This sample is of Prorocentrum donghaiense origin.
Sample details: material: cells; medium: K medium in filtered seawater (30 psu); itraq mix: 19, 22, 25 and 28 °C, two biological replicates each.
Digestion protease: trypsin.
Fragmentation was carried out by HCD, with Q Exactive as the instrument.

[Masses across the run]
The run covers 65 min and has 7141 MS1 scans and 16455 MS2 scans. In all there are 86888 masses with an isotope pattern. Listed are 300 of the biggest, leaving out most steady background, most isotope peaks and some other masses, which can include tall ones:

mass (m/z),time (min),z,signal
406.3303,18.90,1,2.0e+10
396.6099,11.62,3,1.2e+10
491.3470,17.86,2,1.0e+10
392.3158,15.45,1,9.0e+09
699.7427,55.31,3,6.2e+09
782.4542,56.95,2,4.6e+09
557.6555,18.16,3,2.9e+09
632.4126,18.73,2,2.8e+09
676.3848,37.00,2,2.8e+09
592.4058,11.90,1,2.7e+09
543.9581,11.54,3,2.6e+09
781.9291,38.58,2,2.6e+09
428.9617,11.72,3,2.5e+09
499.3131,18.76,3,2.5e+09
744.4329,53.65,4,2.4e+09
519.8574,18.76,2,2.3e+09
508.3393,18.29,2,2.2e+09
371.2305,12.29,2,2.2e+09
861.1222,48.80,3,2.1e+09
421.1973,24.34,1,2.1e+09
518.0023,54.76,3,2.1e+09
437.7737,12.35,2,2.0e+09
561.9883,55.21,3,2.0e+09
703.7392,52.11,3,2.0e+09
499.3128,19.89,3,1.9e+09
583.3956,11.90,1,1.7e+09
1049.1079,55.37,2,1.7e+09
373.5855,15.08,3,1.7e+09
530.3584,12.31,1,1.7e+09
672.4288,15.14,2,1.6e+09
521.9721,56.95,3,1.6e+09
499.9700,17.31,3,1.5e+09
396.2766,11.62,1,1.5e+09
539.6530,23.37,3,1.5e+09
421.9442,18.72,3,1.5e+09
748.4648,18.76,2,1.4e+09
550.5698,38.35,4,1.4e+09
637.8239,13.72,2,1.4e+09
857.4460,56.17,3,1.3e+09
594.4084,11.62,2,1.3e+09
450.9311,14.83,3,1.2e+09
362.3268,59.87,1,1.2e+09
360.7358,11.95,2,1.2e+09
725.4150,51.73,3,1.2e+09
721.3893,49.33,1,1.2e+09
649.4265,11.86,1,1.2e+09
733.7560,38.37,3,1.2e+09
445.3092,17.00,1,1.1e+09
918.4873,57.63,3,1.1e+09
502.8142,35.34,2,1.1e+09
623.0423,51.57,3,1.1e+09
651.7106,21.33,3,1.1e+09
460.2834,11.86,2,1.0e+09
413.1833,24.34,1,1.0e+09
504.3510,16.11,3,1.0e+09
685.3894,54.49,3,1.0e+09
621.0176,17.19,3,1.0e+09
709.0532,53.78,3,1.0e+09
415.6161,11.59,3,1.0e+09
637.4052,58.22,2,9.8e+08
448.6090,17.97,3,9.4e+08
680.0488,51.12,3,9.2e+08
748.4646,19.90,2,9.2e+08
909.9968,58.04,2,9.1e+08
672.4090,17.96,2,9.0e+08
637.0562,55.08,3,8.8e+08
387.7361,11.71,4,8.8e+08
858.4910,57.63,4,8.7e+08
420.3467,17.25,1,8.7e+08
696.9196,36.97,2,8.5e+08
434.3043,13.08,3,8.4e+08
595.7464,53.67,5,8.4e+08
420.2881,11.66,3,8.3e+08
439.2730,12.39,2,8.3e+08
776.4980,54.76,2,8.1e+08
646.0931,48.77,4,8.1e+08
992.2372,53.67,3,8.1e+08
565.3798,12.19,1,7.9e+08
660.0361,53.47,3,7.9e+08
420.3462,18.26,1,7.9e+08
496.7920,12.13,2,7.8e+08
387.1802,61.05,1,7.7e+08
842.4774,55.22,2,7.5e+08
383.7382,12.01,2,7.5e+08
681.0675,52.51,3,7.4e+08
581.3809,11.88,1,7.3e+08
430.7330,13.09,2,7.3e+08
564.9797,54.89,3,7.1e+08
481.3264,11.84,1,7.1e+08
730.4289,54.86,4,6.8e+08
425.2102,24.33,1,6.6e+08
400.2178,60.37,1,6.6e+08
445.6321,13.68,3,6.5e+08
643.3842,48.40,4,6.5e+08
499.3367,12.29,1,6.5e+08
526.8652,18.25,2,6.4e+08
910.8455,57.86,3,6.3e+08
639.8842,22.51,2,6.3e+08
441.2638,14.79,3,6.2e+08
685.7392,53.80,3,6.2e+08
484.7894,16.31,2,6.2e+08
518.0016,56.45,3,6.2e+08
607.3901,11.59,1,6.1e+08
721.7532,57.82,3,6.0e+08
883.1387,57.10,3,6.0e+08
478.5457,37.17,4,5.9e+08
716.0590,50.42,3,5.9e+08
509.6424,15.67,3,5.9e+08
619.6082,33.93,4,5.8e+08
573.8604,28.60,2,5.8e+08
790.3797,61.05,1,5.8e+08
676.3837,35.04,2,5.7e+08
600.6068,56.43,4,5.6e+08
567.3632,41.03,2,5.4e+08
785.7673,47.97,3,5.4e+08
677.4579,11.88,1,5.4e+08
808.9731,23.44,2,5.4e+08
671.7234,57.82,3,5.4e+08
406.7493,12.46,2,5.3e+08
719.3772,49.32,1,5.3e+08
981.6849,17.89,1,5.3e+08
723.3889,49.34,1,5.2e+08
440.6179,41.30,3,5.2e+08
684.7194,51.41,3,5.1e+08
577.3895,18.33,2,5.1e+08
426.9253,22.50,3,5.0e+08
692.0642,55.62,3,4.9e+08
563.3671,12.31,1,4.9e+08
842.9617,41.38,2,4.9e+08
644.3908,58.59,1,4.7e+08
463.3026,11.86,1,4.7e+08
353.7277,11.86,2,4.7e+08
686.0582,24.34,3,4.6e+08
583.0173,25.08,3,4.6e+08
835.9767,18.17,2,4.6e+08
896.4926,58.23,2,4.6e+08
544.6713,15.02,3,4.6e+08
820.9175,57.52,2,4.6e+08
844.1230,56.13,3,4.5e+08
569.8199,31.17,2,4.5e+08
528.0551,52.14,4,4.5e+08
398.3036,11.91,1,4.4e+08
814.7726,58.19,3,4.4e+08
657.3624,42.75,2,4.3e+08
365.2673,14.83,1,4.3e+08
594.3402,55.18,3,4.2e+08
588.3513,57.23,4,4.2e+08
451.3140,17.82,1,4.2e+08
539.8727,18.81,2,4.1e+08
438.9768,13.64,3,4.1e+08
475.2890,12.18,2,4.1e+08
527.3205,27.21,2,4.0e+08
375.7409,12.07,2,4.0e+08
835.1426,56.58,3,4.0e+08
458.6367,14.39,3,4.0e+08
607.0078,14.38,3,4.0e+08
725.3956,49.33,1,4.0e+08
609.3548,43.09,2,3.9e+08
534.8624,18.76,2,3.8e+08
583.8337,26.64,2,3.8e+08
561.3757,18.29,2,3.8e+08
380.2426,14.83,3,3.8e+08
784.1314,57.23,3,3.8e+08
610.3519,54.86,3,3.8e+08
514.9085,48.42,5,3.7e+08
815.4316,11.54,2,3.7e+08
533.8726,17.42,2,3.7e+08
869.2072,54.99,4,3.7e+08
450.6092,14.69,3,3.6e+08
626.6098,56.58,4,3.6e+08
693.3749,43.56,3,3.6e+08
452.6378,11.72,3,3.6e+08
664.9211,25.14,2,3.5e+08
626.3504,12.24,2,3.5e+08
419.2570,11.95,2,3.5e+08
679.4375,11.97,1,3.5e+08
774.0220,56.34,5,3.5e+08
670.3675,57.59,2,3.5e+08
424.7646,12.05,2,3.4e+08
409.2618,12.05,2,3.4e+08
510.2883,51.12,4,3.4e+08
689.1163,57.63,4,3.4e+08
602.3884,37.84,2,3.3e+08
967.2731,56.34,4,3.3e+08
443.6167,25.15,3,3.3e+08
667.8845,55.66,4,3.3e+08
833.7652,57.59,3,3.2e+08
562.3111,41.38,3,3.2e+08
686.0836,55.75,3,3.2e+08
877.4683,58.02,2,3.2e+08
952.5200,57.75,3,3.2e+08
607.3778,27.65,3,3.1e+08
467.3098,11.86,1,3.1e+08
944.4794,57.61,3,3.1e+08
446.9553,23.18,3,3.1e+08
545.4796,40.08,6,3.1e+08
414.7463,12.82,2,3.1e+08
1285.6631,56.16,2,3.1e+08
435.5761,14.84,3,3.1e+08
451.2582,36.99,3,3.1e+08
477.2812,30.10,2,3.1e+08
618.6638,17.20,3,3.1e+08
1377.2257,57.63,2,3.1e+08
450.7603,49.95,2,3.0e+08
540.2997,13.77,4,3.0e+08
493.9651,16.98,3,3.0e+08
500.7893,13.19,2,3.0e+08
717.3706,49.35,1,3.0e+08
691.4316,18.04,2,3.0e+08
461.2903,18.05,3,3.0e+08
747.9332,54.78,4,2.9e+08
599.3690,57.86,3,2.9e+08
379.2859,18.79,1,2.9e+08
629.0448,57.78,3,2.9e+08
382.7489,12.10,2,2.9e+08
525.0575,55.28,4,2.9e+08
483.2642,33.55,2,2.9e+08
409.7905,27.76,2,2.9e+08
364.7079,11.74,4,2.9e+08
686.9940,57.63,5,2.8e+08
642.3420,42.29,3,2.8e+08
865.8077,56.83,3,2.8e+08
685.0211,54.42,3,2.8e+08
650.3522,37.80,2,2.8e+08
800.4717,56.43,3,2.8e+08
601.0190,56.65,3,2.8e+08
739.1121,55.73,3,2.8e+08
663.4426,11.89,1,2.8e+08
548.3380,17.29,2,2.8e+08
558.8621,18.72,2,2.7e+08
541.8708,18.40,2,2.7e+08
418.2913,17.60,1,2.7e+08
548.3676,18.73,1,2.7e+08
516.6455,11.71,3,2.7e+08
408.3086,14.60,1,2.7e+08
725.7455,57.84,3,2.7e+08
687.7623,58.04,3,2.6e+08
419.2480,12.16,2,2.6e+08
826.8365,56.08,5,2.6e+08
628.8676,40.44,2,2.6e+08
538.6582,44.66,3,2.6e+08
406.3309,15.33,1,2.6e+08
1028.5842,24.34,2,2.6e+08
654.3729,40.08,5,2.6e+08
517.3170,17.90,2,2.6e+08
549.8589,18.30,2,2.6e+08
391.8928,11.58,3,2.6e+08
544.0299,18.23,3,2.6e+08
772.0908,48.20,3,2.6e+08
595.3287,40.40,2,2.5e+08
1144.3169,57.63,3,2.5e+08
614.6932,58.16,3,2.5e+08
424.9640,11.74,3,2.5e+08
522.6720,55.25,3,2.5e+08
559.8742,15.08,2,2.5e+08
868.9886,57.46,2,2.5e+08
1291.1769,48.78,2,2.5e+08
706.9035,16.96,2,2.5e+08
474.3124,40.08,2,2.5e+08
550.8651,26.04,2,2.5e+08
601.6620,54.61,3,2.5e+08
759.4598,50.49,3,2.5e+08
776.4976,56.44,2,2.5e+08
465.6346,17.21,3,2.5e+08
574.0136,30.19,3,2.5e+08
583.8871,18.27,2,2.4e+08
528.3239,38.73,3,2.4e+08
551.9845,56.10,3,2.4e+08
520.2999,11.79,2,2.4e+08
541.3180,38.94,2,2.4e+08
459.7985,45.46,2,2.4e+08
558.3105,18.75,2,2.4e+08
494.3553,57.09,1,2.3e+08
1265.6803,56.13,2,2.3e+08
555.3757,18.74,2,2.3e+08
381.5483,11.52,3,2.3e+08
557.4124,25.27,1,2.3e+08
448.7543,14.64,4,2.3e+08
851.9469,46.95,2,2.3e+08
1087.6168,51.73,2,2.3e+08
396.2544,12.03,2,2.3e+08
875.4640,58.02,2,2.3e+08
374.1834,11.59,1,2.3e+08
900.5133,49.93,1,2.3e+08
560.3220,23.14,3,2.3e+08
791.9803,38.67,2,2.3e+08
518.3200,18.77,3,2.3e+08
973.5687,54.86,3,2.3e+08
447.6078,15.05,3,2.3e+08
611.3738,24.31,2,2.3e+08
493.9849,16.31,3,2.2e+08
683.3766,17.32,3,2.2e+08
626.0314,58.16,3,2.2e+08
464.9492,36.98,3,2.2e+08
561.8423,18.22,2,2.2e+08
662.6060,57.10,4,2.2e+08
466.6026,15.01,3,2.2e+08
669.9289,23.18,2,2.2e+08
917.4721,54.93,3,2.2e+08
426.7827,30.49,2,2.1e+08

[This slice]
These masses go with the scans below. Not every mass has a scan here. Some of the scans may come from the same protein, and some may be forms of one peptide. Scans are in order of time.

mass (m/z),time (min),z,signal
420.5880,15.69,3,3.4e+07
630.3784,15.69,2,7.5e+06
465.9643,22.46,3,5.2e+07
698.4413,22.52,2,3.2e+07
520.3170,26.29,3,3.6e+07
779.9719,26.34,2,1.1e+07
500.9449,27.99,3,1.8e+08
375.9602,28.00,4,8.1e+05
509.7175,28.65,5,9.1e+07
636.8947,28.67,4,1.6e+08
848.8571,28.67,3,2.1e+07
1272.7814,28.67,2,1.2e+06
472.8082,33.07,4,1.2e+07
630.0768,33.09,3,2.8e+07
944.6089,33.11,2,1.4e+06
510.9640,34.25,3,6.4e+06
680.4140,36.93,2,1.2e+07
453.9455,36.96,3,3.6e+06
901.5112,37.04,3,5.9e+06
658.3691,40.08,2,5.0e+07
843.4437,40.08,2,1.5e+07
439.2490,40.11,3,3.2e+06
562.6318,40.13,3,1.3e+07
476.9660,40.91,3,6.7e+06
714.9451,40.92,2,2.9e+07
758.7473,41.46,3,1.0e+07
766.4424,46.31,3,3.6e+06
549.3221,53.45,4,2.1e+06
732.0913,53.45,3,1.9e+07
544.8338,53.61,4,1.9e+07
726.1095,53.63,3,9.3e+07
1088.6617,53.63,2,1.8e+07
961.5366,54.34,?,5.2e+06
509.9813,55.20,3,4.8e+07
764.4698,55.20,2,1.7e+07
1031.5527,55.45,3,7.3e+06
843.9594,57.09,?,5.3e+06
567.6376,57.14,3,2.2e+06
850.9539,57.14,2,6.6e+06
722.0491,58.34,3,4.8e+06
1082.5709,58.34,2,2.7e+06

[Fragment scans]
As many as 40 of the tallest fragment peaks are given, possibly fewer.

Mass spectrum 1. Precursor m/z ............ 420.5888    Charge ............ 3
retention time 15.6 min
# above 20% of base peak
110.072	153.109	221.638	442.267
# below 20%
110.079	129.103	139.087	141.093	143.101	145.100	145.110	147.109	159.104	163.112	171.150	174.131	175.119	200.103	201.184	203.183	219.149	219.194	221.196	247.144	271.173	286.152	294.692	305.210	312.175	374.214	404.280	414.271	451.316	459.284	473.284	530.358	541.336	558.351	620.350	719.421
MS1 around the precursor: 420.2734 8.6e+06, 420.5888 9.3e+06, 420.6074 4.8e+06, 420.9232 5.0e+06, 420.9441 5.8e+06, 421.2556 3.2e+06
Peaks accounted for:
175.119 → y1
374.214 → y3
473.284 → y4
620.350 → y5
719.421 → y6
442.267 → b1
221.638 → b1^2+
541.336 → b2
271.173 → b2^2+
286.152 → y2-NH3
414.271 → a1
200.103 → AQ internal
219.149 → VF-CO internal
247.144 → VF internal
110.072 → imm. H
305.210 → tag ion
ID: (+304.21)-HVVFVAQR
Chance of being right: 99%
Next best: none close
From: 40S ribosomal protein S7 (PCOR1329_LOCUS71120, A0ABN9WW29, Prorocentrum cordatum)

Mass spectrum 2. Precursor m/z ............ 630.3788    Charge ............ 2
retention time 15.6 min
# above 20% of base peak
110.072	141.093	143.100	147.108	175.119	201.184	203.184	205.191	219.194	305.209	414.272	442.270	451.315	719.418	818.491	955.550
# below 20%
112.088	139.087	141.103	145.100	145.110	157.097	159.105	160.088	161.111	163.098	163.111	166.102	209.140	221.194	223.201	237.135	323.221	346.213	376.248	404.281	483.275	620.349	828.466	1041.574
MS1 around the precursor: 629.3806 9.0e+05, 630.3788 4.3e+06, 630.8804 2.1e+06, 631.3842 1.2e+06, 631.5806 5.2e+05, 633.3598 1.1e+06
Same neutral mass as scan 1, at another charge and at about the same time. The peaks in common include that scan's b1, y1, y5 and y6.
Peaks accounted for:
175.119 → y1
620.349 → y5
719.418 → y6
818.491 → y7
442.270 → b1
414.272 → a1
346.213 → VVF internal
110.072 → imm. H
112.088 → imm. R-NH3
305.209 → tag ion
ID: (+304.21)-HVVFVAQR
Chance of being right: 95%
Next best: none close
From: 40S ribosomal protein S7 (PCOR1329_LOCUS71120, A0ABN9WW29, Prorocentrum cordatum)

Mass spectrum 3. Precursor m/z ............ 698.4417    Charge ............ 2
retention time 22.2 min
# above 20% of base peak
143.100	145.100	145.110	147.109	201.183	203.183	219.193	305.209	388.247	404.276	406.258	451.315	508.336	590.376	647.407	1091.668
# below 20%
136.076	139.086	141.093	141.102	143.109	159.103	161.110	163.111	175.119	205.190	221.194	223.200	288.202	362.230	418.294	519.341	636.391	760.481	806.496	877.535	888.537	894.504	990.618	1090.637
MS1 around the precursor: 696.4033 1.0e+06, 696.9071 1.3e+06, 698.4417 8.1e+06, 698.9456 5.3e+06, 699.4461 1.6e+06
Peaks accounted for:
451.315 → y1
508.336 → y2
636.391 → y3
806.496 → y5
877.535 → y6
990.618 → y7
406.258 → b1
519.341 → b2
590.376 → b3
760.481 → b5
888.537 → b6
305.209 → tag ion
ID: (+304.21)-TLAGLQGK(+304.21)
Chance of being right: 99%
Next best: none close
From: EF-hand domain-containing protein (PCOR1329_LOCUS46359, A0ABN9U967, Prorocentrum cordatum)

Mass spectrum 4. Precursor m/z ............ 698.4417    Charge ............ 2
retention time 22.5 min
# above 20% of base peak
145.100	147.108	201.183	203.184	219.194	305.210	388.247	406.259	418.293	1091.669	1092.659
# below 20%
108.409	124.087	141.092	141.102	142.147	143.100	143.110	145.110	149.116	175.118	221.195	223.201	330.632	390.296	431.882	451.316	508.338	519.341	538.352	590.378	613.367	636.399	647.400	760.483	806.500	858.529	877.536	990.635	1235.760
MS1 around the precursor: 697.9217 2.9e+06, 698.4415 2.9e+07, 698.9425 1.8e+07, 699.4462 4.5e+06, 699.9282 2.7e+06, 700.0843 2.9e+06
Same precursor as scan 3 and at about the same time. Recurring here: that scan's b2, b3, b5, y1, y2, y3, y5 and y6.
Peaks accounted for:
451.316 → y1
508.338 → y2
636.399 → y3
806.500 → y5
877.536 → y6
406.259 → b1
519.341 → b2
590.378 → b3
647.400 → b4
760.483 → b5
305.210 → tag ion
ID: (+304.21)-TLAGLQGK(+304.21)
Chance of being right: 99%
Next best: none close
From: EF-hand domain-containing protein (PCOR1329_LOCUS46359, A0ABN9U967, Prorocentrum cordatum)

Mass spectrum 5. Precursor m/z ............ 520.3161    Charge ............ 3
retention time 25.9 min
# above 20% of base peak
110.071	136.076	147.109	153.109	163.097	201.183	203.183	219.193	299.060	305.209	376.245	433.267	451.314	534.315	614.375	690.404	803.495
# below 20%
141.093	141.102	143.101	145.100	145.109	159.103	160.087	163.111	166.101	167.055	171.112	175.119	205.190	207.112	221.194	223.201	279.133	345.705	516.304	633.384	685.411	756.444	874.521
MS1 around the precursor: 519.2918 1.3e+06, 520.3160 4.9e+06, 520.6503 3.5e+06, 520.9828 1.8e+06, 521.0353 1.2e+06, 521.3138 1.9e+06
Peaks accounted for:
451.314 → y1
614.375 → y2
685.411 → y3
756.444 → y4
433.267 → b1
534.315 → b2
633.384 → b3
690.404 → b4
803.495 → b5
874.521 → b6
516.304 → b2-H2O
171.112 → GL internal
136.076 → imm. Y
305.209 → tag ion
ID: (+304.21)-QTVGLAAYK(+304.21)
Chance of being right: 99%
Next best: none close
From: SecA family profile domain-containing protein (PCOR1329_LOCUS61387, A0ABN9VXD9, Prorocentrum cordatum)

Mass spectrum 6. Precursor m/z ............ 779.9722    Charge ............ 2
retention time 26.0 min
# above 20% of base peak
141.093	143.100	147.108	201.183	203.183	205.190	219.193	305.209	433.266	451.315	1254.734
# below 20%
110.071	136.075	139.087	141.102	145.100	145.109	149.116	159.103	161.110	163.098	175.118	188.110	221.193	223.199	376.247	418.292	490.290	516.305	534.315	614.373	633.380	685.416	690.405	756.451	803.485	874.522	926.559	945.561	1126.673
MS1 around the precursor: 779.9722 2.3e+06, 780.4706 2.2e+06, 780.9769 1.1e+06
The same neutral mass as scan 5, in a different charge state and at about the same time. The peaks in common include scan 5's b3, b4, b5, b6, y1, y2, y3 and y4.
Peaks accounted for:
451.315 → y1
614.373 → y2
685.416 → y3
756.451 → y4
926.559 → y6
1126.673 → y8
433.266 → b1
534.315 → b2
633.380 → b3
690.405 → b4
803.485 → b5
874.522 → b6
945.561 → b7
516.305 → b2-H2O
136.075 → imm. Y
305.209 → tag ion
ID: (+304.21)-QTVGLAAYK(+304.21)
Chance of being right: 99%
Next best: none close
From: SecA family profile domain-containing protein (PCOR1329_LOCUS61387, A0ABN9VXD9, Prorocentrum cordatum)

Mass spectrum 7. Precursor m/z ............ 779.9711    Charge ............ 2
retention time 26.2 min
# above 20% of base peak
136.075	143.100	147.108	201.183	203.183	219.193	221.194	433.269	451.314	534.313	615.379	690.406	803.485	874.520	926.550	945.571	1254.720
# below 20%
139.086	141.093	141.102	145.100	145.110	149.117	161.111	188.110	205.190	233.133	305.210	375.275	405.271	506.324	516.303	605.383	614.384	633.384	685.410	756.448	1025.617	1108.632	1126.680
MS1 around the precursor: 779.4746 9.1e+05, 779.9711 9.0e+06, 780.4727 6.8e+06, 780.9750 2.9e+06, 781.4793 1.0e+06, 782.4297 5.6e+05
The same neutral mass as scan 5, at another charge and at about the same time. Recurring here: that scan's b3, b4, b5, b6, y1, y2, y3 and y4.
Peaks accounted for:
451.314 → y1
614.384 → y2
685.410 → y3
756.448 → y4
926.550 → y6
1025.617 → y7
1126.680 → y8
433.269 → b1
534.313 → b2
633.384 → b3
690.406 → b4
803.485 → b5
874.520 → b6
945.571 → b7
1108.632 → b8
516.303 → b2-H2O
615.379 → b3-H2O
405.271 → a1
506.324 → a2
605.383 → a3
136.075 → imm. Y
305.210 → tag ion
ID: (+304.21)-QTVGLAAYK(+304.21)
Chance of being right: 99%
Next best: none close
From: SecA family profile domain-containing protein (PCOR1329_LOCUS61387, A0ABN9VXD9, Prorocentrum cordatum)

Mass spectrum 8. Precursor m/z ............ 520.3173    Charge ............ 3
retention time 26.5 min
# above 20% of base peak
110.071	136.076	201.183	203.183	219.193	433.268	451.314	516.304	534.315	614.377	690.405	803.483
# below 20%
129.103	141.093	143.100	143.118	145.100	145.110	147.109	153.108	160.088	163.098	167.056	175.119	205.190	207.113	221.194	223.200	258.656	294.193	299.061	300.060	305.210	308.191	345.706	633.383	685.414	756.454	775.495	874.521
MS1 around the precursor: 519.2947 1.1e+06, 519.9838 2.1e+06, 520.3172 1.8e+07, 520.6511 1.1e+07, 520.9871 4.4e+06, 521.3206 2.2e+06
The same neutral mass as scan 6, in a different charge state and at about the same time. Recurring here: scan 6's b3, b4, b5, b6, y1, y2, y3 and y4.
Peaks accounted for:
451.314 → y1
614.377 → y2
685.414 → y3
756.454 → y4
433.268 → b1
534.315 → b2
633.383 → b3
690.405 → b4
803.483 → b5
874.521 → b6
516.304 → b2-H2O
775.495 → a5
136.076 → imm. Y
305.210 → tag ion
ID: (+304.21)-QTVGLAAYK(+304.21)
Chance of being right: 99%
Next best: none close
From: SecA family profile domain-containing protein (PCOR1329_LOCUS61387, A0ABN9VXD9, Prorocentrum cordatum)

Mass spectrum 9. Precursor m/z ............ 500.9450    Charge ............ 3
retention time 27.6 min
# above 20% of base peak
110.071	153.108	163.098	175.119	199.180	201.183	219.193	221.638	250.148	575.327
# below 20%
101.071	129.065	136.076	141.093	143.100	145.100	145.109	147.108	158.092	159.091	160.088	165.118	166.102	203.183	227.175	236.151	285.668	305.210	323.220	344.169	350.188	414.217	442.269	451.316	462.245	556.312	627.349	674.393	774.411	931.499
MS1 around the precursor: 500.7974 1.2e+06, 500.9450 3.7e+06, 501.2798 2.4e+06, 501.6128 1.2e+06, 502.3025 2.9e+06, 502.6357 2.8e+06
Peaks accounted for:
175.119 → y1
462.245 → y3
575.327 → y4
674.393 → y5
931.499 → y7
442.269 → b1
221.638 → b1^2+
250.148 → b2^2+
285.668 → b3^2+
350.188 → b4^2+
414.217 → b5^2+
158.092 → y1-NH3
344.169 → y2-NH3
129.065 → GA internal
101.071 → imm. Q
110.071 → imm. H
159.091 → imm. W
305.210 → tag ion
ID: (+304.21)-HGAEQVLTWR
Chance of being right: 99%
Next best: none close
From: phosphoglycerate mutase (2,3-diphosphoglycerate-dependent) (PCOR1329_LOCUS19983, A0ABN9REB1, Prorocentrum cordatum)

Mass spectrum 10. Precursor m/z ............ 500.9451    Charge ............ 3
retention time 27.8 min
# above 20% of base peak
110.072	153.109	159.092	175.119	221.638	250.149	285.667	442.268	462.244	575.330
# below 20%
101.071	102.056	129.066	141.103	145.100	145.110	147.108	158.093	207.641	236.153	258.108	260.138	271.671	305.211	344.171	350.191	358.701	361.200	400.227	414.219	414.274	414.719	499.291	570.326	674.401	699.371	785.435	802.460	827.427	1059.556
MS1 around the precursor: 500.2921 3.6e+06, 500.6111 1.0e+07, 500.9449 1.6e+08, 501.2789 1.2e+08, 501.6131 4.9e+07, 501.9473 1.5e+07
Same precursor as scan 9 and at about the same time. The peaks in common include scan 9's b2^2+, b3^2+, b4^2+, b5^2+, y1, y3, y4 and y5.
Peaks accounted for:
175.119 → y1
361.200 → y2
462.244 → y3
575.330 → y4
674.401 → y5
802.460 → y6
1059.556 → y9
442.268 → b1
221.638 → b1^2+
499.291 → b2
250.149 → b2^2+
570.326 → b3
285.667 → b3^2+
699.371 → b4
350.191 → b4^2+
827.427 → b5
414.219 → b5^2+
158.093 → y1-NH3
344.171 → y2-NH3
785.435 → y6-NH3
414.274 → a1
129.066 → GA internal
258.108 → EQ internal
101.071 → imm. Q
102.056 → imm. E
110.072 → imm. H
159.092 → imm. W
305.211 → tag ion
414.719 → b5^2+ 13C
ID: (+304.21)-HGAEQVLTWR
Chance of being right: 99%
Next best: none close
From: phosphoglycerate mutase (2,3-diphosphoglycerate-dependent) (PCOR1329_LOCUS19983, A0ABN9REB1, Prorocentrum cordatum)

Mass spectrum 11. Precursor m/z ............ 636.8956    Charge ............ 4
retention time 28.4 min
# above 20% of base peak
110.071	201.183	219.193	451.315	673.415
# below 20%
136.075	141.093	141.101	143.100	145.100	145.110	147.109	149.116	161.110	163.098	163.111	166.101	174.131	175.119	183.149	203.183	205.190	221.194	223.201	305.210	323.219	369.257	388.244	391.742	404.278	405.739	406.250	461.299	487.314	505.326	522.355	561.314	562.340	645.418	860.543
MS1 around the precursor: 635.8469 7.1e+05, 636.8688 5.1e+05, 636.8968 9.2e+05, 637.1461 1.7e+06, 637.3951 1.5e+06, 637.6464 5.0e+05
Peaks accounted for:
451.315 → y1
522.355 → y2
860.543 → y5
505.326 → b2
673.415 → b4
405.739 → b5^2+
562.340 → b10^3+
487.314 → b2-H2O
561.314 → b8-H2O^2+
645.418 → a4
110.071 → imm. H
305.210 → tag ion
ID: (+304.21)-TVPAHVETLK(+304.21)PLQAK(+304.21)
Chance of being right: 90%
Next best: none close
From: EF-hand domain-containing protein (PCOR1329_LOCUS46359, A0ABN9U967, Prorocentrum cordatum)

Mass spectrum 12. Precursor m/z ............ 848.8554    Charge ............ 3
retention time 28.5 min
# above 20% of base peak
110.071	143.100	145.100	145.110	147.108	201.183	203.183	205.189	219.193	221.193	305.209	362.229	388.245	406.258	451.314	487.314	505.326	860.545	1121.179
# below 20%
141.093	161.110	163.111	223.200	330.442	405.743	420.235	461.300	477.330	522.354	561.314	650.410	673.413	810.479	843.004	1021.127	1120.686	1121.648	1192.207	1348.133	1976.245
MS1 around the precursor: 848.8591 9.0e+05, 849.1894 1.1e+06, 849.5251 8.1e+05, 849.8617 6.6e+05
Same neutral mass as scan 11, at another charge and at about the same time. Shared peaks include that scan's b2, b4, b5^2+, y1, y2 and y5.
Peaks accounted for:
451.314 → y1
522.354 → y2
650.410 → y3
860.545 → y5
406.258 → b1
505.326 → b2
673.413 → b4
810.479 → b5
405.743 → b5^2+
843.004 → b10^2+
487.314 → b2-H2O
561.314 → b8-H2O^2+
477.330 → a2
110.071 → imm. H
305.209 → tag ion
ID: (+304.21)-TVPAHVETLK(+304.21)PLQAK(+304.21)
Chance of being right: 99%
Next best: none close
From: EF-hand domain-containing protein (PCOR1329_LOCUS46359, A0ABN9U967, Prorocentrum cordatum)

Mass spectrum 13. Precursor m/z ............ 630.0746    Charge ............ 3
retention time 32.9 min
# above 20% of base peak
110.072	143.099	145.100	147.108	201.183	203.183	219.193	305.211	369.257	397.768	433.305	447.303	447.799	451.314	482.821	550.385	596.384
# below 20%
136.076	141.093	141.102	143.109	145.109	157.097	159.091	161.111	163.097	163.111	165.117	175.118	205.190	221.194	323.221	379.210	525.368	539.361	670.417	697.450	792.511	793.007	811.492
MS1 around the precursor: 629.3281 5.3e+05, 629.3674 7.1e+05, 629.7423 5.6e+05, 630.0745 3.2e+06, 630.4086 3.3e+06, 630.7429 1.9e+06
Peaks accounted for:
451.314 → y1
550.385 → y2
697.450 → y3
811.492 → y4
369.257 → b1^2+
397.768 → b2^2+
447.303 → b3^2+
482.821 → b4^2+
539.361 → b5^2+
596.384 → b6^2+
433.305 → y1-H2O
305.211 → tag ion
ID: (+304.21)-K(+304.21)GVAINFVK(+304.21)
Chance of being right: 99%
Next best: none close
From: Helicase C-terminal domain-containing protein (PCOR1329_LOCUS12241, A0ABN9QLP7, Prorocentrum cordatum)

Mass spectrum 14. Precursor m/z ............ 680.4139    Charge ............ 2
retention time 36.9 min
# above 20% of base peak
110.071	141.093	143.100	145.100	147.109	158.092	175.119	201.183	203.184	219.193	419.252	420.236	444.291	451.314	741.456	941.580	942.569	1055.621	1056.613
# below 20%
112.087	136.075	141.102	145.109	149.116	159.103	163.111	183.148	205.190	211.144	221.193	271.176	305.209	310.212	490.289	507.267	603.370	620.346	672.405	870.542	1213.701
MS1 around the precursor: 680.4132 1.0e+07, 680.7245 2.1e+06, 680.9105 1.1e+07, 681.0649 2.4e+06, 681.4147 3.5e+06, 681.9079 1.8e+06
Peaks accounted for:
175.119 → y1
444.291 → y4
870.542 → y8
941.580 → y9
419.252 → b1
490.289 → b2
603.370 → b3
158.092 → y1-NH3
271.176 → y2-NH3
1055.621 → b8-NH3
112.087 → imm. R-NH3
305.209 → tag ion
ID: (+304.21)-NALVVDGVIR
Chance of being right: 98%
Next best: none close
From: 40S ribosomal protein S12 (PCOR1329_LOCUS33284, A0ABN9SWL0, Prorocentrum cordatum)

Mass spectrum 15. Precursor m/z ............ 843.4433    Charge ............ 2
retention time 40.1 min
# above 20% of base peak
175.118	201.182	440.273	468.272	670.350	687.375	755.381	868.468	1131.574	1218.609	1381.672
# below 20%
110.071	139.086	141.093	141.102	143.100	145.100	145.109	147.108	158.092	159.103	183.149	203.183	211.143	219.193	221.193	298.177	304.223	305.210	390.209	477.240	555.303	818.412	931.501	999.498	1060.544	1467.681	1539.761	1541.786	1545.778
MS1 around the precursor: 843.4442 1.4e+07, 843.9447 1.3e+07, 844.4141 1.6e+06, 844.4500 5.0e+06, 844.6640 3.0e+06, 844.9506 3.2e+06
Peaks accounted for:
175.118 → y1
390.209 → y3
477.240 → y4
687.375 → y6
818.412 → y7
931.501 → y8
1060.544 → y9
1131.574 → y10
1218.609 → y11
468.272 → b1
555.303 → b2
755.381 → b4
868.468 → b5
999.498 → b6
158.092 → y1-NH3
670.350 → y6-NH3
440.273 → a1
183.149 → PL-CO internal
211.143 → PL internal
298.177 → PLS internal
305.210 → tag ion
ID: (+304.21)-YSAELMPLSSQR
Chance of being right: 99%
Next best: none close
From: Uncharacterized protein (PCOR1329_LOCUS37060, A0ABN9TA17, Prorocentrum cordatum)

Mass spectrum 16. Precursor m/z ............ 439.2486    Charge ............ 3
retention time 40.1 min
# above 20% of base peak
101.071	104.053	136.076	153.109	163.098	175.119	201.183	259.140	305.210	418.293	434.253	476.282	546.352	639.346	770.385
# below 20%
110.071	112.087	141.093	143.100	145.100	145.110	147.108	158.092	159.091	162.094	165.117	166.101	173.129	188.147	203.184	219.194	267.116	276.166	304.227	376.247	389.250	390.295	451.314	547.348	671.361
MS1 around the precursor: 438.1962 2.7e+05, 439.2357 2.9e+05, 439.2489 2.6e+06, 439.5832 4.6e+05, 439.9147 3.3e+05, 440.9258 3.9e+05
Peaks accounted for:
175.119 → y1
276.166 → y2
389.250 → y3
476.282 → y4
639.346 → y5
770.385 → y6
418.293 → b1
546.352 → b2
158.092 → y1-NH3
259.140 → y2-NH3
101.071 → imm. Q
104.053 → imm. M
112.087 → imm. R-NH3
136.076 → imm. Y
305.210 → tag ion
ID: (+304.21)-LQMYSLTR
Chance of being right: 99%
Next best: none close
From: Ubiquitin carboxyl-terminal hydrolase (PCOR1329_LOCUS39664, A0ABN9TLG2, Prorocentrum cordatum)

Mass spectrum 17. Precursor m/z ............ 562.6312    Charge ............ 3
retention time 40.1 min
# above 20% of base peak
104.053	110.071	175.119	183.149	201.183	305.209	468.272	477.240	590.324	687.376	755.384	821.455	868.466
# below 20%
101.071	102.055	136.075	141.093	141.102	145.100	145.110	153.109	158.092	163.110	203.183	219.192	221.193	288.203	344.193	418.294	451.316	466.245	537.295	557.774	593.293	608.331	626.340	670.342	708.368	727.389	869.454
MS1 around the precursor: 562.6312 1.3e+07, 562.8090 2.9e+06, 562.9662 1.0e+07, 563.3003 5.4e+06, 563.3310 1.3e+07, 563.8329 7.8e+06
Same neutral mass as scan 15, at another charge and at about the same time. Recurring here: that scan's b1, b4, b5, y1, y4 and y6.
Peaks accounted for:
175.119 → y1
477.240 → y4
590.324 → y5
687.376 → y6
344.193 → y6^2+
468.272 → b1
626.340 → b3
755.384 → b4
868.466 → b5
158.092 → y1-NH3
670.342 → y6-NH3
557.774 → y10-NH3^2+
537.295 → b2-H2O
608.331 → b3-H2O
727.389 → a4
101.071 → imm. Q
102.055 → imm. E
104.053 → imm. M
136.075 → imm. Y
305.209 → tag ion
ID: (+304.21)-YSAELMPLSSQR
Chance of being right: 99%
Next best: none close
From: Uncharacterized protein (PCOR1329_LOCUS37060, A0ABN9TA17, Prorocentrum cordatum)

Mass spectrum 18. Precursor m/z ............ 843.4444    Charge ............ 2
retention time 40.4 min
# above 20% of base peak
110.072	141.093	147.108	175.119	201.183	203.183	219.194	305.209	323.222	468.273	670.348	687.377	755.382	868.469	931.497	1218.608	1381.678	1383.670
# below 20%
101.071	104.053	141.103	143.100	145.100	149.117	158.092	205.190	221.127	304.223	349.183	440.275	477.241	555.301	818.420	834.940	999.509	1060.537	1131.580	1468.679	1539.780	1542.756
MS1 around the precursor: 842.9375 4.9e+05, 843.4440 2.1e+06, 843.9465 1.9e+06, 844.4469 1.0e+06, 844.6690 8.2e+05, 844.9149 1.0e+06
Same precursor as scan 15 and at about the same time. Recurring here: scan 15's y1, y4, y6, y7, y8, y9, y10 and y11.
Peaks accounted for:
175.119 → y1
477.241 → y4
687.377 → y6
818.420 → y7
931.497 → y8
1060.537 → y9
1131.580 → y10
1218.608 → y11
468.273 → b1
555.301 → b2
755.382 → b4
868.469 → b5
999.509 → b6
158.092 → y1-NH3
670.348 → y6-NH3
440.275 → a1
834.940 → precursor-NH3^2+
101.071 → imm. Q
104.053 → imm. M
ID: (+304.21)-YSAELMPLSSQR
Chance of being right: 99%
Next best: none close
From: Uncharacterized protein (PCOR1329_LOCUS37060, A0ABN9TA17, Prorocentrum cordatum)

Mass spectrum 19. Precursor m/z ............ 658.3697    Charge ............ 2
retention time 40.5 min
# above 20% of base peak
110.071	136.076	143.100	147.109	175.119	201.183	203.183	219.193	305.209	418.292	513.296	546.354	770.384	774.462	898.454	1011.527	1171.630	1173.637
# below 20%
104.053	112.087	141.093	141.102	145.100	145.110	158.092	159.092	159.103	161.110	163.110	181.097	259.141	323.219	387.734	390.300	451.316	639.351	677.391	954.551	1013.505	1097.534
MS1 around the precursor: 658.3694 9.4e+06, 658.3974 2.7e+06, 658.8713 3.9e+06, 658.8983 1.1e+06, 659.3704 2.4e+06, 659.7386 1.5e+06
The same neutral mass as scan 16, at another charge and at about the same time. Shared peaks include scan 16's b1, b2, y1, y5 and y6.
Peaks accounted for:
175.119 → y1
639.351 → y5
770.384 → y6
898.454 → y7
418.292 → b1
546.354 → b2
677.391 → b3
158.092 → y1-NH3
259.141 → y2-NH3
390.300 → a1
104.053 → imm. M
112.087 → imm. R-NH3
136.076 → imm. Y
ID: (+304.21)-LQMYSLTR
Chance of being right: 55%
Next best: none close
From: Ubiquitin carboxyl-terminal hydrolase (PCOR1329_LOCUS39664, A0ABN9TLG2, Prorocentrum cordatum), if the peptide is right

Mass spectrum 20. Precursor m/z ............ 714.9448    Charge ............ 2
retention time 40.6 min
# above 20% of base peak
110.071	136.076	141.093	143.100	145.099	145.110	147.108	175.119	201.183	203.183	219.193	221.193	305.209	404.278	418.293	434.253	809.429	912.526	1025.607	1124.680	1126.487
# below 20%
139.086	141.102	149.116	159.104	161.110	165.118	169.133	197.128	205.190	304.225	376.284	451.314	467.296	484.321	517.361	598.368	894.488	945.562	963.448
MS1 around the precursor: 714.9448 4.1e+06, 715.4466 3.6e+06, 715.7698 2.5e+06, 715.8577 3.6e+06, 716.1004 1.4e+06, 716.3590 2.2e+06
Peaks accounted for:
175.119 → y1
484.321 → y4
598.368 → y5
912.526 → y9
1025.607 → y10
404.278 → b1
517.361 → b2
945.562 → b7
467.296 → y4-NH3
376.284 → a1
305.209 → tag ion
ID: (+304.21)-VLGSAVNPVLR
Chance of being right: 99%
Next best: none close
From: Isopropylmalate dehydrogenase-like domain-containing protein (PCOR1329_LOCUS9169, A0ABN9Q9L2, Prorocentrum cordatum)

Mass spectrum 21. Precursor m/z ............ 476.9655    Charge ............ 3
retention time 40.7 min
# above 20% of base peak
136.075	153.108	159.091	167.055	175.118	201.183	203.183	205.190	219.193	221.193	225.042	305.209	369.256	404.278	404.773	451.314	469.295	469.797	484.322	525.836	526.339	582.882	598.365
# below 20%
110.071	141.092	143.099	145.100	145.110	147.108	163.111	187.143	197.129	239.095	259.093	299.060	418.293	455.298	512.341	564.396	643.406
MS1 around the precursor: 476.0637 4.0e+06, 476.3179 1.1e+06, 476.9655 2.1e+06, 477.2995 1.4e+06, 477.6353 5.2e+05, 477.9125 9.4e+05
The same neutral mass as scan 20, at another charge and at about the same time. Shared peaks include scan 20's b1, y1, y4 and y5.
Peaks accounted for:
175.118 → y1
484.322 → y4
598.365 → y5
404.278 → b1
643.406 → b4-H2O
ID: (+304.21)-VLGSAVNPVLR
Chance of being right: 90%
Next best: none close
From: Isopropylmalate dehydrogenase-like domain-containing protein (PCOR1329_LOCUS9169, A0ABN9Q9L2, Prorocentrum cordatum)

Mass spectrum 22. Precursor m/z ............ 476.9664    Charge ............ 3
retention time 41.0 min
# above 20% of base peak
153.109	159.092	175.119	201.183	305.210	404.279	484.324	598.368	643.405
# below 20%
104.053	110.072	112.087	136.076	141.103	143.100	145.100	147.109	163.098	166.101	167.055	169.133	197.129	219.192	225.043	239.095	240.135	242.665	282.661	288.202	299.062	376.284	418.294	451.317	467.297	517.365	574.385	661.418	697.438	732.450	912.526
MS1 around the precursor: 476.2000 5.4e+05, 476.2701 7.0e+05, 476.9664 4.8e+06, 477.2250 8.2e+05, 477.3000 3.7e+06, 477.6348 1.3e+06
Same neutral mass as scan 20, in a different charge state and at about the same time. Recurring here: that scan's b1, b2, y1, y4, y5 and y9.
Peaks accounted for:
175.119 → y1
288.202 → y2
484.324 → y4
242.665 → y4^2+
598.368 → y5
697.438 → y6
912.526 → y9
404.279 → b1
517.365 → b2
574.385 → b3
661.418 → b4
732.450 → b5
467.297 → y4-NH3
643.405 → b4-H2O
376.284 → a1
169.133 → PV-CO internal
197.129 → PV internal
112.087 → imm. R-NH3
ID: (+304.21)-VLGSAVNPVLR
Chance of being right: 99%
Next best: none close
From: Isopropylmalate dehydrogenase-like domain-containing protein (PCOR1329_LOCUS9169, A0ABN9Q9L2, Prorocentrum cordatum)

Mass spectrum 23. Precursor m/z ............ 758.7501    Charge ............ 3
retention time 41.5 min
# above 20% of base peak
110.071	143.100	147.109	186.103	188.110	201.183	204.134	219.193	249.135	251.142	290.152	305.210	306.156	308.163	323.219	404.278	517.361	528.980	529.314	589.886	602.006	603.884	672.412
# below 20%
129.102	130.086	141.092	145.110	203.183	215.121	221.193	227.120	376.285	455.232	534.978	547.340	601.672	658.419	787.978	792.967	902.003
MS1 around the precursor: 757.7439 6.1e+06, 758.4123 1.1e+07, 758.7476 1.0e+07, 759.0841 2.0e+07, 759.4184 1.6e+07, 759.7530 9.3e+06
Peaks accounted for: no ion series assigned
ID: none found

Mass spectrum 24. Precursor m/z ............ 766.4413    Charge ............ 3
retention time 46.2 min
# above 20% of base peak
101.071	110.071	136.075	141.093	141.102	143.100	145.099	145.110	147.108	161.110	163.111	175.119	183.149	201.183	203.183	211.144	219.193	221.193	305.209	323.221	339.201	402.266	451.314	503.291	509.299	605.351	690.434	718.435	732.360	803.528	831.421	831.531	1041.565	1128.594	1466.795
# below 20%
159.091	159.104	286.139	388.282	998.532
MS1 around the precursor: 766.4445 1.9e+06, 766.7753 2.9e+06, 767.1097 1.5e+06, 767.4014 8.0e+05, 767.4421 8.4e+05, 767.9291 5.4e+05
Peaks accounted for:
175.119 → y1
503.291 → y4
732.360 → y6
831.421 → y7
1041.565 → y9
1128.594 → y10
1466.795 → y13
286.139 → b3
718.435 → b4
339.201 → PLQ internal
605.351 → GDK(+304.21) internal
101.071 → imm. Q
305.209 → tag ion
ID: LGDK(+304.21)IPLQSPIVNDTLNR
Chance of being right: 99%
Next best: none close
From: SecA family profile domain-containing protein (PCOR1329_LOCUS61387, A0ABN9VXD9, Prorocentrum cordatum)

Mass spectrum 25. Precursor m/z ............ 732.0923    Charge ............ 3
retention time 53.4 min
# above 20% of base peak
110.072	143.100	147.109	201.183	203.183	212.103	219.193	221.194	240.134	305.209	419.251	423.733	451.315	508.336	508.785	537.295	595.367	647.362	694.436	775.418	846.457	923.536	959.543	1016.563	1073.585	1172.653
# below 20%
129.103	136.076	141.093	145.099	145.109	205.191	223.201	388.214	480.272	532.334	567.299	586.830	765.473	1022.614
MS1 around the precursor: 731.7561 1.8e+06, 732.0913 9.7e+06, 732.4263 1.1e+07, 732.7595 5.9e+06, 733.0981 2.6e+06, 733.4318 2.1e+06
Peaks accounted for:
451.315 → y1
508.336 → y2
595.367 → y3
694.436 → y4
765.473 → y5
923.536 → y7
1022.614 → y8
419.251 → b1
532.334 → b2
647.362 → b3
775.418 → b4
846.457 → b5
959.543 → b6
1016.563 → b7
1073.585 → b8
1172.653 → b9
305.209 → tag ion
ID: (+304.21)-NLDQALGGVVGTAVSGK(+304.21)
Chance of being right: 99%
Next best: none close
From: Cytochrome P450 (PCOR1329_LOCUS15495, A0ABN9QXU2, Prorocentrum cordatum)

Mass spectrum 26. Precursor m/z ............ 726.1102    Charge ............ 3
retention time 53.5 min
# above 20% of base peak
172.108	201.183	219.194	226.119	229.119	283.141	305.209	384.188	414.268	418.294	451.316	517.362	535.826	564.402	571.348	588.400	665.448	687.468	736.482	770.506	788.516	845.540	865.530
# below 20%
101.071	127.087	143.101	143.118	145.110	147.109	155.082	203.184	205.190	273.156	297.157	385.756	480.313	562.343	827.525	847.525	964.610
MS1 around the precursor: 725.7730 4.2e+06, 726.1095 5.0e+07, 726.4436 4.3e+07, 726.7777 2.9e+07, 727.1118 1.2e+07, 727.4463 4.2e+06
Peaks accounted for:
451.316 → y1
564.402 → y2
665.448 → y3
736.482 → y4
865.530 → y5
418.294 → b1
517.362 → b2
588.400 → b3
687.468 → b4
788.516 → b5
845.540 → b6
847.525 → y5-H2O
770.506 → b5-H2O
827.525 → b6-H2O
127.087 → GP-CO internal
155.082 → GP internal
226.119 → PQ internal
229.119 → VE internal
283.141 → GPQ internal
297.157 → PQA internal
384.188 → TGPQ internal
101.071 → imm. Q
305.209 → tag ion
ID: (+304.21)-IVAVTGPQAAVEATLK(+304.21)
Chance of being right: 99%
Next best: none close
From: Alanine--tRNA ligase (PCOR1329_LOCUS26152, A0ABN9S382, Prorocentrum cordatum)

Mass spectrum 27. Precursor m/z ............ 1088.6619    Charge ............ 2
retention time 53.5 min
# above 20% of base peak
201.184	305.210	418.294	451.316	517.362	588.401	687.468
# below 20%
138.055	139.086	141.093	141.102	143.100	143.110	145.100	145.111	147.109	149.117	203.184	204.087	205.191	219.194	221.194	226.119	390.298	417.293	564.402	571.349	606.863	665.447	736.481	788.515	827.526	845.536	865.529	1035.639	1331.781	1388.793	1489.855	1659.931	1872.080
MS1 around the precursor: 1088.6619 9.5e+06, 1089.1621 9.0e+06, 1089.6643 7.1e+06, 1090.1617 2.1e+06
Same neutral mass as scan 26, at another charge and at about the same time. The peaks in common include scan 26's b4, b5, b6, y1, y2, y3, y4 and y5.
Peaks accounted for:
451.316 → y1
564.402 → y2
665.447 → y3
736.481 → y4
865.529 → y5
1035.639 → y7
1331.781 → y10
1388.793 → y11
1489.855 → y12
1659.931 → y14
418.294 → b1
517.362 → b2
588.401 → b3
687.468 → b4
788.515 → b5
845.536 → b6
827.526 → b6-H2O
390.298 → a1
226.119 → PQ internal
305.210 → tag ion
ID: (+304.21)-IVAVTGPQAAVEATLK(+304.21)
Chance of being right: 99%
Next best: none close
From: Alanine--tRNA ligase (PCOR1329_LOCUS26152, A0ABN9S382, Prorocentrum cordatum)

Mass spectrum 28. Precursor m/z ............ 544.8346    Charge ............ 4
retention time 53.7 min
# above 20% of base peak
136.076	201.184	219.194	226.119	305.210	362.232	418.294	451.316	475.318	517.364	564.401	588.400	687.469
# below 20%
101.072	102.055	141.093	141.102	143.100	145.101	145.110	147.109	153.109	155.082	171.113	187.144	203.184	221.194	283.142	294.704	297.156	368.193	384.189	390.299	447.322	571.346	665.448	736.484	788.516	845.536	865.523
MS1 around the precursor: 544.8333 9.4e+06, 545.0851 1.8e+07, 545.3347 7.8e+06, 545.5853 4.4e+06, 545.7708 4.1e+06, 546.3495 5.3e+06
The same neutral mass as scan 27, in a different charge state and at about the same time. Recurring here: that scan's b4, b5, b6, y1, y2, y3, y4 and y5.
Peaks accounted for:
451.316 → y1
564.401 → y2
665.448 → y3
736.484 → y4
865.523 → y5
418.294 → b1
517.364 → b2
588.400 → b3
687.469 → b4
788.516 → b5
845.536 → b6
390.299 → a1
155.082 → GP internal
171.113 → VA internal
226.119 → PQ internal
283.142 → GPQ internal
297.156 → PQA internal
368.193 → PQAA internal
384.189 → TGPQ internal
101.072 → imm. Q
102.055 → imm. E
305.210 → tag ion
ID: (+304.21)-IVAVTGPQAAVEATLK(+304.21)
Chance of being right: 99%
Next best: none close
From: Alanine--tRNA ligase (PCOR1329_LOCUS26152, A0ABN9S382, Prorocentrum cordatum)

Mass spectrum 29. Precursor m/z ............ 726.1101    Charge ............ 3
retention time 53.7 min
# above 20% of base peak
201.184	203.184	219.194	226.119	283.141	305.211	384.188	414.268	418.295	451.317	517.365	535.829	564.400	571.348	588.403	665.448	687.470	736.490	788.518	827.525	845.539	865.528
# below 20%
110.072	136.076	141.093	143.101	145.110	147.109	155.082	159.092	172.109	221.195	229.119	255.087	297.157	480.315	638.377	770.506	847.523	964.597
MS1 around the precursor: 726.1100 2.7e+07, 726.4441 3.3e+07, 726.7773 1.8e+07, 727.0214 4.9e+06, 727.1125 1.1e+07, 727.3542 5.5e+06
The same precursor as scan 26 and at about the same time. Shared peaks include that scan's b4, b5, b6, y1, y2, y3, y4 and y5.
Peaks accounted for:
451.317 → y1
564.400 → y2
665.448 → y3
736.490 → y4
865.528 → y5
964.597 → y6
418.295 → b1
517.365 → b2
588.403 → b3
687.470 → b4
788.518 → b5
845.539 → b6
847.523 → y5-H2O
770.506 → b5-H2O
827.525 → b6-H2O
155.082 → GP internal
226.119 → PQ internal
229.119 → VE internal
283.141 → GPQ internal
297.157 → PQA internal
384.188 → TGPQ internal
305.211 → tag ion
ID: (+304.21)-IVAVTGPQAAVEATLK(+304.21)
Chance of being right: 99%
Next best: none close
From: Alanine--tRNA ligase (PCOR1329_LOCUS26152, A0ABN9S382, Prorocentrum cordatum)

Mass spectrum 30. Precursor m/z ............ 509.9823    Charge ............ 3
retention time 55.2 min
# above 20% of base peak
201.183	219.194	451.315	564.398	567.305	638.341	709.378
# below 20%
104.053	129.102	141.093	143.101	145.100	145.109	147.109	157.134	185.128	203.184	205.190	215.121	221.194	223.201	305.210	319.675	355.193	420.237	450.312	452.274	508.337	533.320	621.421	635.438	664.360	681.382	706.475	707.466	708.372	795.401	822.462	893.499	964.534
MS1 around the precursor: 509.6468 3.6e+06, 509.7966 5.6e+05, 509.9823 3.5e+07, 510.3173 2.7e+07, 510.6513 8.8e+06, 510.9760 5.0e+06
Peaks accounted for:
451.315 → y1
564.398 → y2
635.438 → y3
706.475 → y4
452.274 → b1
567.305 → b2
638.341 → b3
709.378 → b4
822.462 → b5
893.499 → b6
964.534 → b7
681.382 → a4
157.134 → AI-CO internal
185.128 → AI internal
305.210 → tag ion
ID: (+304.21)-FDAAIAALK(+304.21)
Chance of being right: 99%
Next best: none close
From: Rhodanese domain-containing protein (PCOR1329_LOCUS32118, A0ABN9SS55, Prorocentrum cordatum)

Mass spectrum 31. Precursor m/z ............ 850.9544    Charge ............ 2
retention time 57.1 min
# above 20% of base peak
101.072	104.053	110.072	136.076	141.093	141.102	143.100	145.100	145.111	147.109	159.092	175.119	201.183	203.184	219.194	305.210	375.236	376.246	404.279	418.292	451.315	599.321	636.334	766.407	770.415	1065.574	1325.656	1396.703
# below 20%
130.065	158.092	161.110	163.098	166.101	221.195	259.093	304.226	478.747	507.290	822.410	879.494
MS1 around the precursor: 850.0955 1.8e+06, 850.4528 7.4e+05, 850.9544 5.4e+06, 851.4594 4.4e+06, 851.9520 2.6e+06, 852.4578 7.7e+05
Peaks accounted for:
175.119 → y1
375.236 → y3
766.407 → y6
879.494 → y7
1065.574 → y8
1325.656 → y10
376.246 → b1
507.290 → b2
636.334 → b3
822.410 → b4
158.092 → y1-NH3
104.053 → imm. M
136.076 → imm. Y
159.092 → imm. W
305.210 → tag ion
ID: (+304.21)-AMEWIYIDSLR
Chance of being right: 99%
Next best: none close
From: Uncharacterized protein (PCOR1329_LOCUS80211, A0ABN9XVG7, Prorocentrum cordatum)

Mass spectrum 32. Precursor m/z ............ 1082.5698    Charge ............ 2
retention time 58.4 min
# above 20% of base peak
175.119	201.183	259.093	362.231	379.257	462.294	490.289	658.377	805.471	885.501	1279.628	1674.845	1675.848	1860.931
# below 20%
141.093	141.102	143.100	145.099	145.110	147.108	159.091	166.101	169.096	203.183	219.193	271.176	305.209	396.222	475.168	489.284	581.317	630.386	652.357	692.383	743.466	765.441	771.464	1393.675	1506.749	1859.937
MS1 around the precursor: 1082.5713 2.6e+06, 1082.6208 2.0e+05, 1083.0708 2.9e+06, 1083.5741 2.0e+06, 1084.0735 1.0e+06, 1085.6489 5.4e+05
Peaks accounted for:
175.119 → y1
692.383 → y5
805.471 → y6
1279.628 → y10
1393.675 → y11
1506.749 → y12
1674.845 → y14
362.231 → b1
490.289 → b2
658.377 → b4
771.464 → b5
885.501 → b6
271.176 → y2-NH3
1859.937 → b14-NH3
462.294 → a2
630.386 → a4
743.466 → a5
141.102 → PA-CO internal
169.096 → PA internal
396.222 → PAIN internal
475.168 → PMMD internal
159.091 → imm. W
305.209 → tag ion
1675.848 → y14 13C
1860.931 → b14-NH3 13C
ID: (+304.21)-GQPAINPMMDIFAWIR
Chance of being right: 99%
Next best: none close
From: Isopropylmalate dehydrogenase-like domain-containing protein (PCOR1329_LOCUS9169, A0ABN9Q9L2, Prorocentrum cordatum)

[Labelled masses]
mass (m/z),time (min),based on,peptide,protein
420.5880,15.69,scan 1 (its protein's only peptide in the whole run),(+304.21)-HVVFVAQR,40S ribosomal protein S7 (A0ABN9WW29) (rests on one peptide)
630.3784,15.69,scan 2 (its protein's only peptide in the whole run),(+304.21)-HVVFVAQR,40S ribosomal protein S7 (A0ABN9WW29) (rests on one peptide)
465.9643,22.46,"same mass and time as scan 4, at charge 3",(+304.21)-TLAGLQGK(+304.21),EF-hand domain-containing protein (A0ABN9U967)
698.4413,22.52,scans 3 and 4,(+304.21)-TLAGLQGK(+304.21),EF-hand domain-containing protein (A0ABN9U967)
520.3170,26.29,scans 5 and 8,(+304.21)-QTVGLAAYK(+304.21),SecA family profile domain-containing protein (A0ABN9VXD9)
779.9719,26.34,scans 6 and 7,(+304.21)-QTVGLAAYK(+304.21),SecA family profile domain-containing protein (A0ABN9VXD9)
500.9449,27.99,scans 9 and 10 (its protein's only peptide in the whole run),(+304.21)-HGAEQVLTWR,"phosphoglycerate mutase (2,3-diphosphoglycerate-dependent) (A0ABN9REB1) (rests on one peptide)"
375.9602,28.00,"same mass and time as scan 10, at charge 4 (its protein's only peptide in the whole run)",(+304.21)-HGAEQVLTWR,"phosphoglycerate mutase (2,3-diphosphoglycerate-dependent) (A0ABN9REB1) (rests on one peptide)"
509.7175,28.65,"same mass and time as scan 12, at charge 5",(+304.21)-TVPAHVETLK(+304.21)PLQAK(+304.21),EF-hand domain-containing protein (A0ABN9U967)
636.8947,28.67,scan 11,(+304.21)-TVPAHVETLK(+304.21)PLQAK(+304.21),EF-hand domain-containing protein (A0ABN9U967)
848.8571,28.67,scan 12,(+304.21)-TVPAHVETLK(+304.21)PLQAK(+304.21),EF-hand domain-containing protein (A0ABN9U967)
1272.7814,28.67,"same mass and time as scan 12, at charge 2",(+304.21)-TVPAHVETLK(+304.21)PLQAK(+304.21),EF-hand domain-containing protein (A0ABN9U967)
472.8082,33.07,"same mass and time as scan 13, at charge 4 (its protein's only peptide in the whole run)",(+304.21)-K(+304.21)GVAINFVK(+304.21),Helicase C-terminal domain-containing protein (A0ABN9QLP7) (rests on one peptide)
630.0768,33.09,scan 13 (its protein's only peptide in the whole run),(+304.21)-K(+304.21)GVAINFVK(+304.21),Helicase C-terminal domain-containing protein (A0ABN9QLP7) (rests on one peptide)
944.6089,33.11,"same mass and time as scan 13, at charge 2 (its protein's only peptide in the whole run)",(+304.21)-K(+304.21)GVAINFVK(+304.21),Helicase C-terminal domain-containing protein (A0ABN9QLP7) (rests on one peptide)
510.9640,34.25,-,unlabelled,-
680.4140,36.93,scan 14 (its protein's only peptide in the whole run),(+304.21)-NALVVDGVIR,40S ribosomal protein S12 (A0ABN9SWL0) (rests on one peptide)
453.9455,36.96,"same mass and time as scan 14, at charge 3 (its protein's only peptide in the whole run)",(+304.21)-NALVVDGVIR,40S ribosomal protein S12 (A0ABN9SWL0) (rests on one peptide)
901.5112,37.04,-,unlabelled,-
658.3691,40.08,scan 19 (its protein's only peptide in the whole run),(+304.21)-LQMYSLTR (uncertain),"Ubiquitin carboxyl-terminal hydrolase (A0ABN9TLG2), if the peptide is right (rests on one peptide)"
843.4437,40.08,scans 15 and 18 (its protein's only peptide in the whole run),(+304.21)-YSAELMPLSSQR,Uncharacterized protein (A0ABN9TA17) (rests on one peptide)
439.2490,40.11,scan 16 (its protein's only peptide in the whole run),(+304.21)-LQMYSLTR,Ubiquitin carboxyl-terminal hydrolase (A0ABN9TLG2) (rests on one peptide)
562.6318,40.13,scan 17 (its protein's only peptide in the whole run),(+304.21)-YSAELMPLSSQR,Uncharacterized protein (A0ABN9TA17) (rests on one peptide)
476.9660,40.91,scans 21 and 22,(+304.21)-VLGSAVNPVLR,Isopropylmalate dehydrogenase-like domain-containing protein (A0ABN9Q9L2)
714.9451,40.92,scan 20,(+304.21)-VLGSAVNPVLR,Isopropylmalate dehydrogenase-like domain-containing protein (A0ABN9Q9L2)
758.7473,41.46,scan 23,unlabelled,-
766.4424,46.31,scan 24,LGDK(+304.21)IPLQSPIVNDTLNR,SecA family profile domain-containing protein (A0ABN9VXD9)
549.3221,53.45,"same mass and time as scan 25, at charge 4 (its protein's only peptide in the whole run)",(+304.21)-NLDQALGGVVGTAVSGK(+304.21),Cytochrome P450 (A0ABN9QXU2) (rests on one peptide)
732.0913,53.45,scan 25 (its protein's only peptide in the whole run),(+304.21)-NLDQALGGVVGTAVSGK(+304.21),Cytochrome P450 (A0ABN9QXU2) (rests on one peptide)
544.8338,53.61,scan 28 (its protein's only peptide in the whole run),(+304.21)-IVAVTGPQAAVEATLK(+304.21),Alanine--tRNA ligase (A0ABN9S382) (rests on one peptide)
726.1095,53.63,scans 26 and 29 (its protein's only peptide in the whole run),(+304.21)-IVAVTGPQAAVEATLK(+304.21),Alanine--tRNA ligase (A0ABN9S382) (rests on one peptide)
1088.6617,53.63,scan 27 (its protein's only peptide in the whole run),(+304.21)-IVAVTGPQAAVEATLK(+304.21),Alanine--tRNA ligase (A0ABN9S382) (rests on one peptide)
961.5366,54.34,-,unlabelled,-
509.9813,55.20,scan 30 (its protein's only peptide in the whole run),(+304.21)-FDAAIAALK(+304.21),Rhodanese domain-containing protein (A0ABN9SS55) (rests on one peptide)
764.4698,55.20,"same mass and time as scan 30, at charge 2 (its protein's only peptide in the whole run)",(+304.21)-FDAAIAALK(+304.21),Rhodanese domain-containing protein (A0ABN9SS55) (rests on one peptide)
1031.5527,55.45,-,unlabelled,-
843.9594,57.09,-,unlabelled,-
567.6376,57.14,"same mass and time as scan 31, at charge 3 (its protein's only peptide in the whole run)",(+304.21)-AMEWIYIDSLR,Uncharacterized protein (A0ABN9XVG7) (rests on one peptide)
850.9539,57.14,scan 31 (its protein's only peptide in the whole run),(+304.21)-AMEWIYIDSLR,Uncharacterized protein (A0ABN9XVG7) (rests on one peptide)
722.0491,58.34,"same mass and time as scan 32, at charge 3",(+304.21)-GQPAINPMMDIFAWIR,Isopropylmalate dehydrogenase-like domain-containing protein (A0ABN9Q9L2)
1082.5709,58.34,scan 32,(+304.21)-GQPAINPMMDIFAWIR,Isopropylmalate dehydrogenase-like domain-containing protein (A0ABN9Q9L2)

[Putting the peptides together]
- Scans 3, 4, 11 and 12: 2 peptides of EF-hand domain-containing protein (PCOR1329_LOCUS46359, A0ABN9U967, Prorocentrum cordatum). These scans cover residues 141-155 and 395-402 of its 531 residues.
- Scans 5, 6, 7, 8 and 24: 2 peptides of SecA family profile domain-containing protein (PCOR1329_LOCUS61387, A0ABN9VXD9, Prorocentrum cordatum). These scans cover residues 428-445 and 605-613 of its 652 residues.
- Scans 20, 21, 22 and 32: 2 peptides of Isopropylmalate dehydrogenase-like domain-containing protein (PCOR1329_LOCUS9169, A0ABN9Q9L2, Prorocentrum cordatum). These scans cover residues 334-349 and 547-557 of its 762 residues.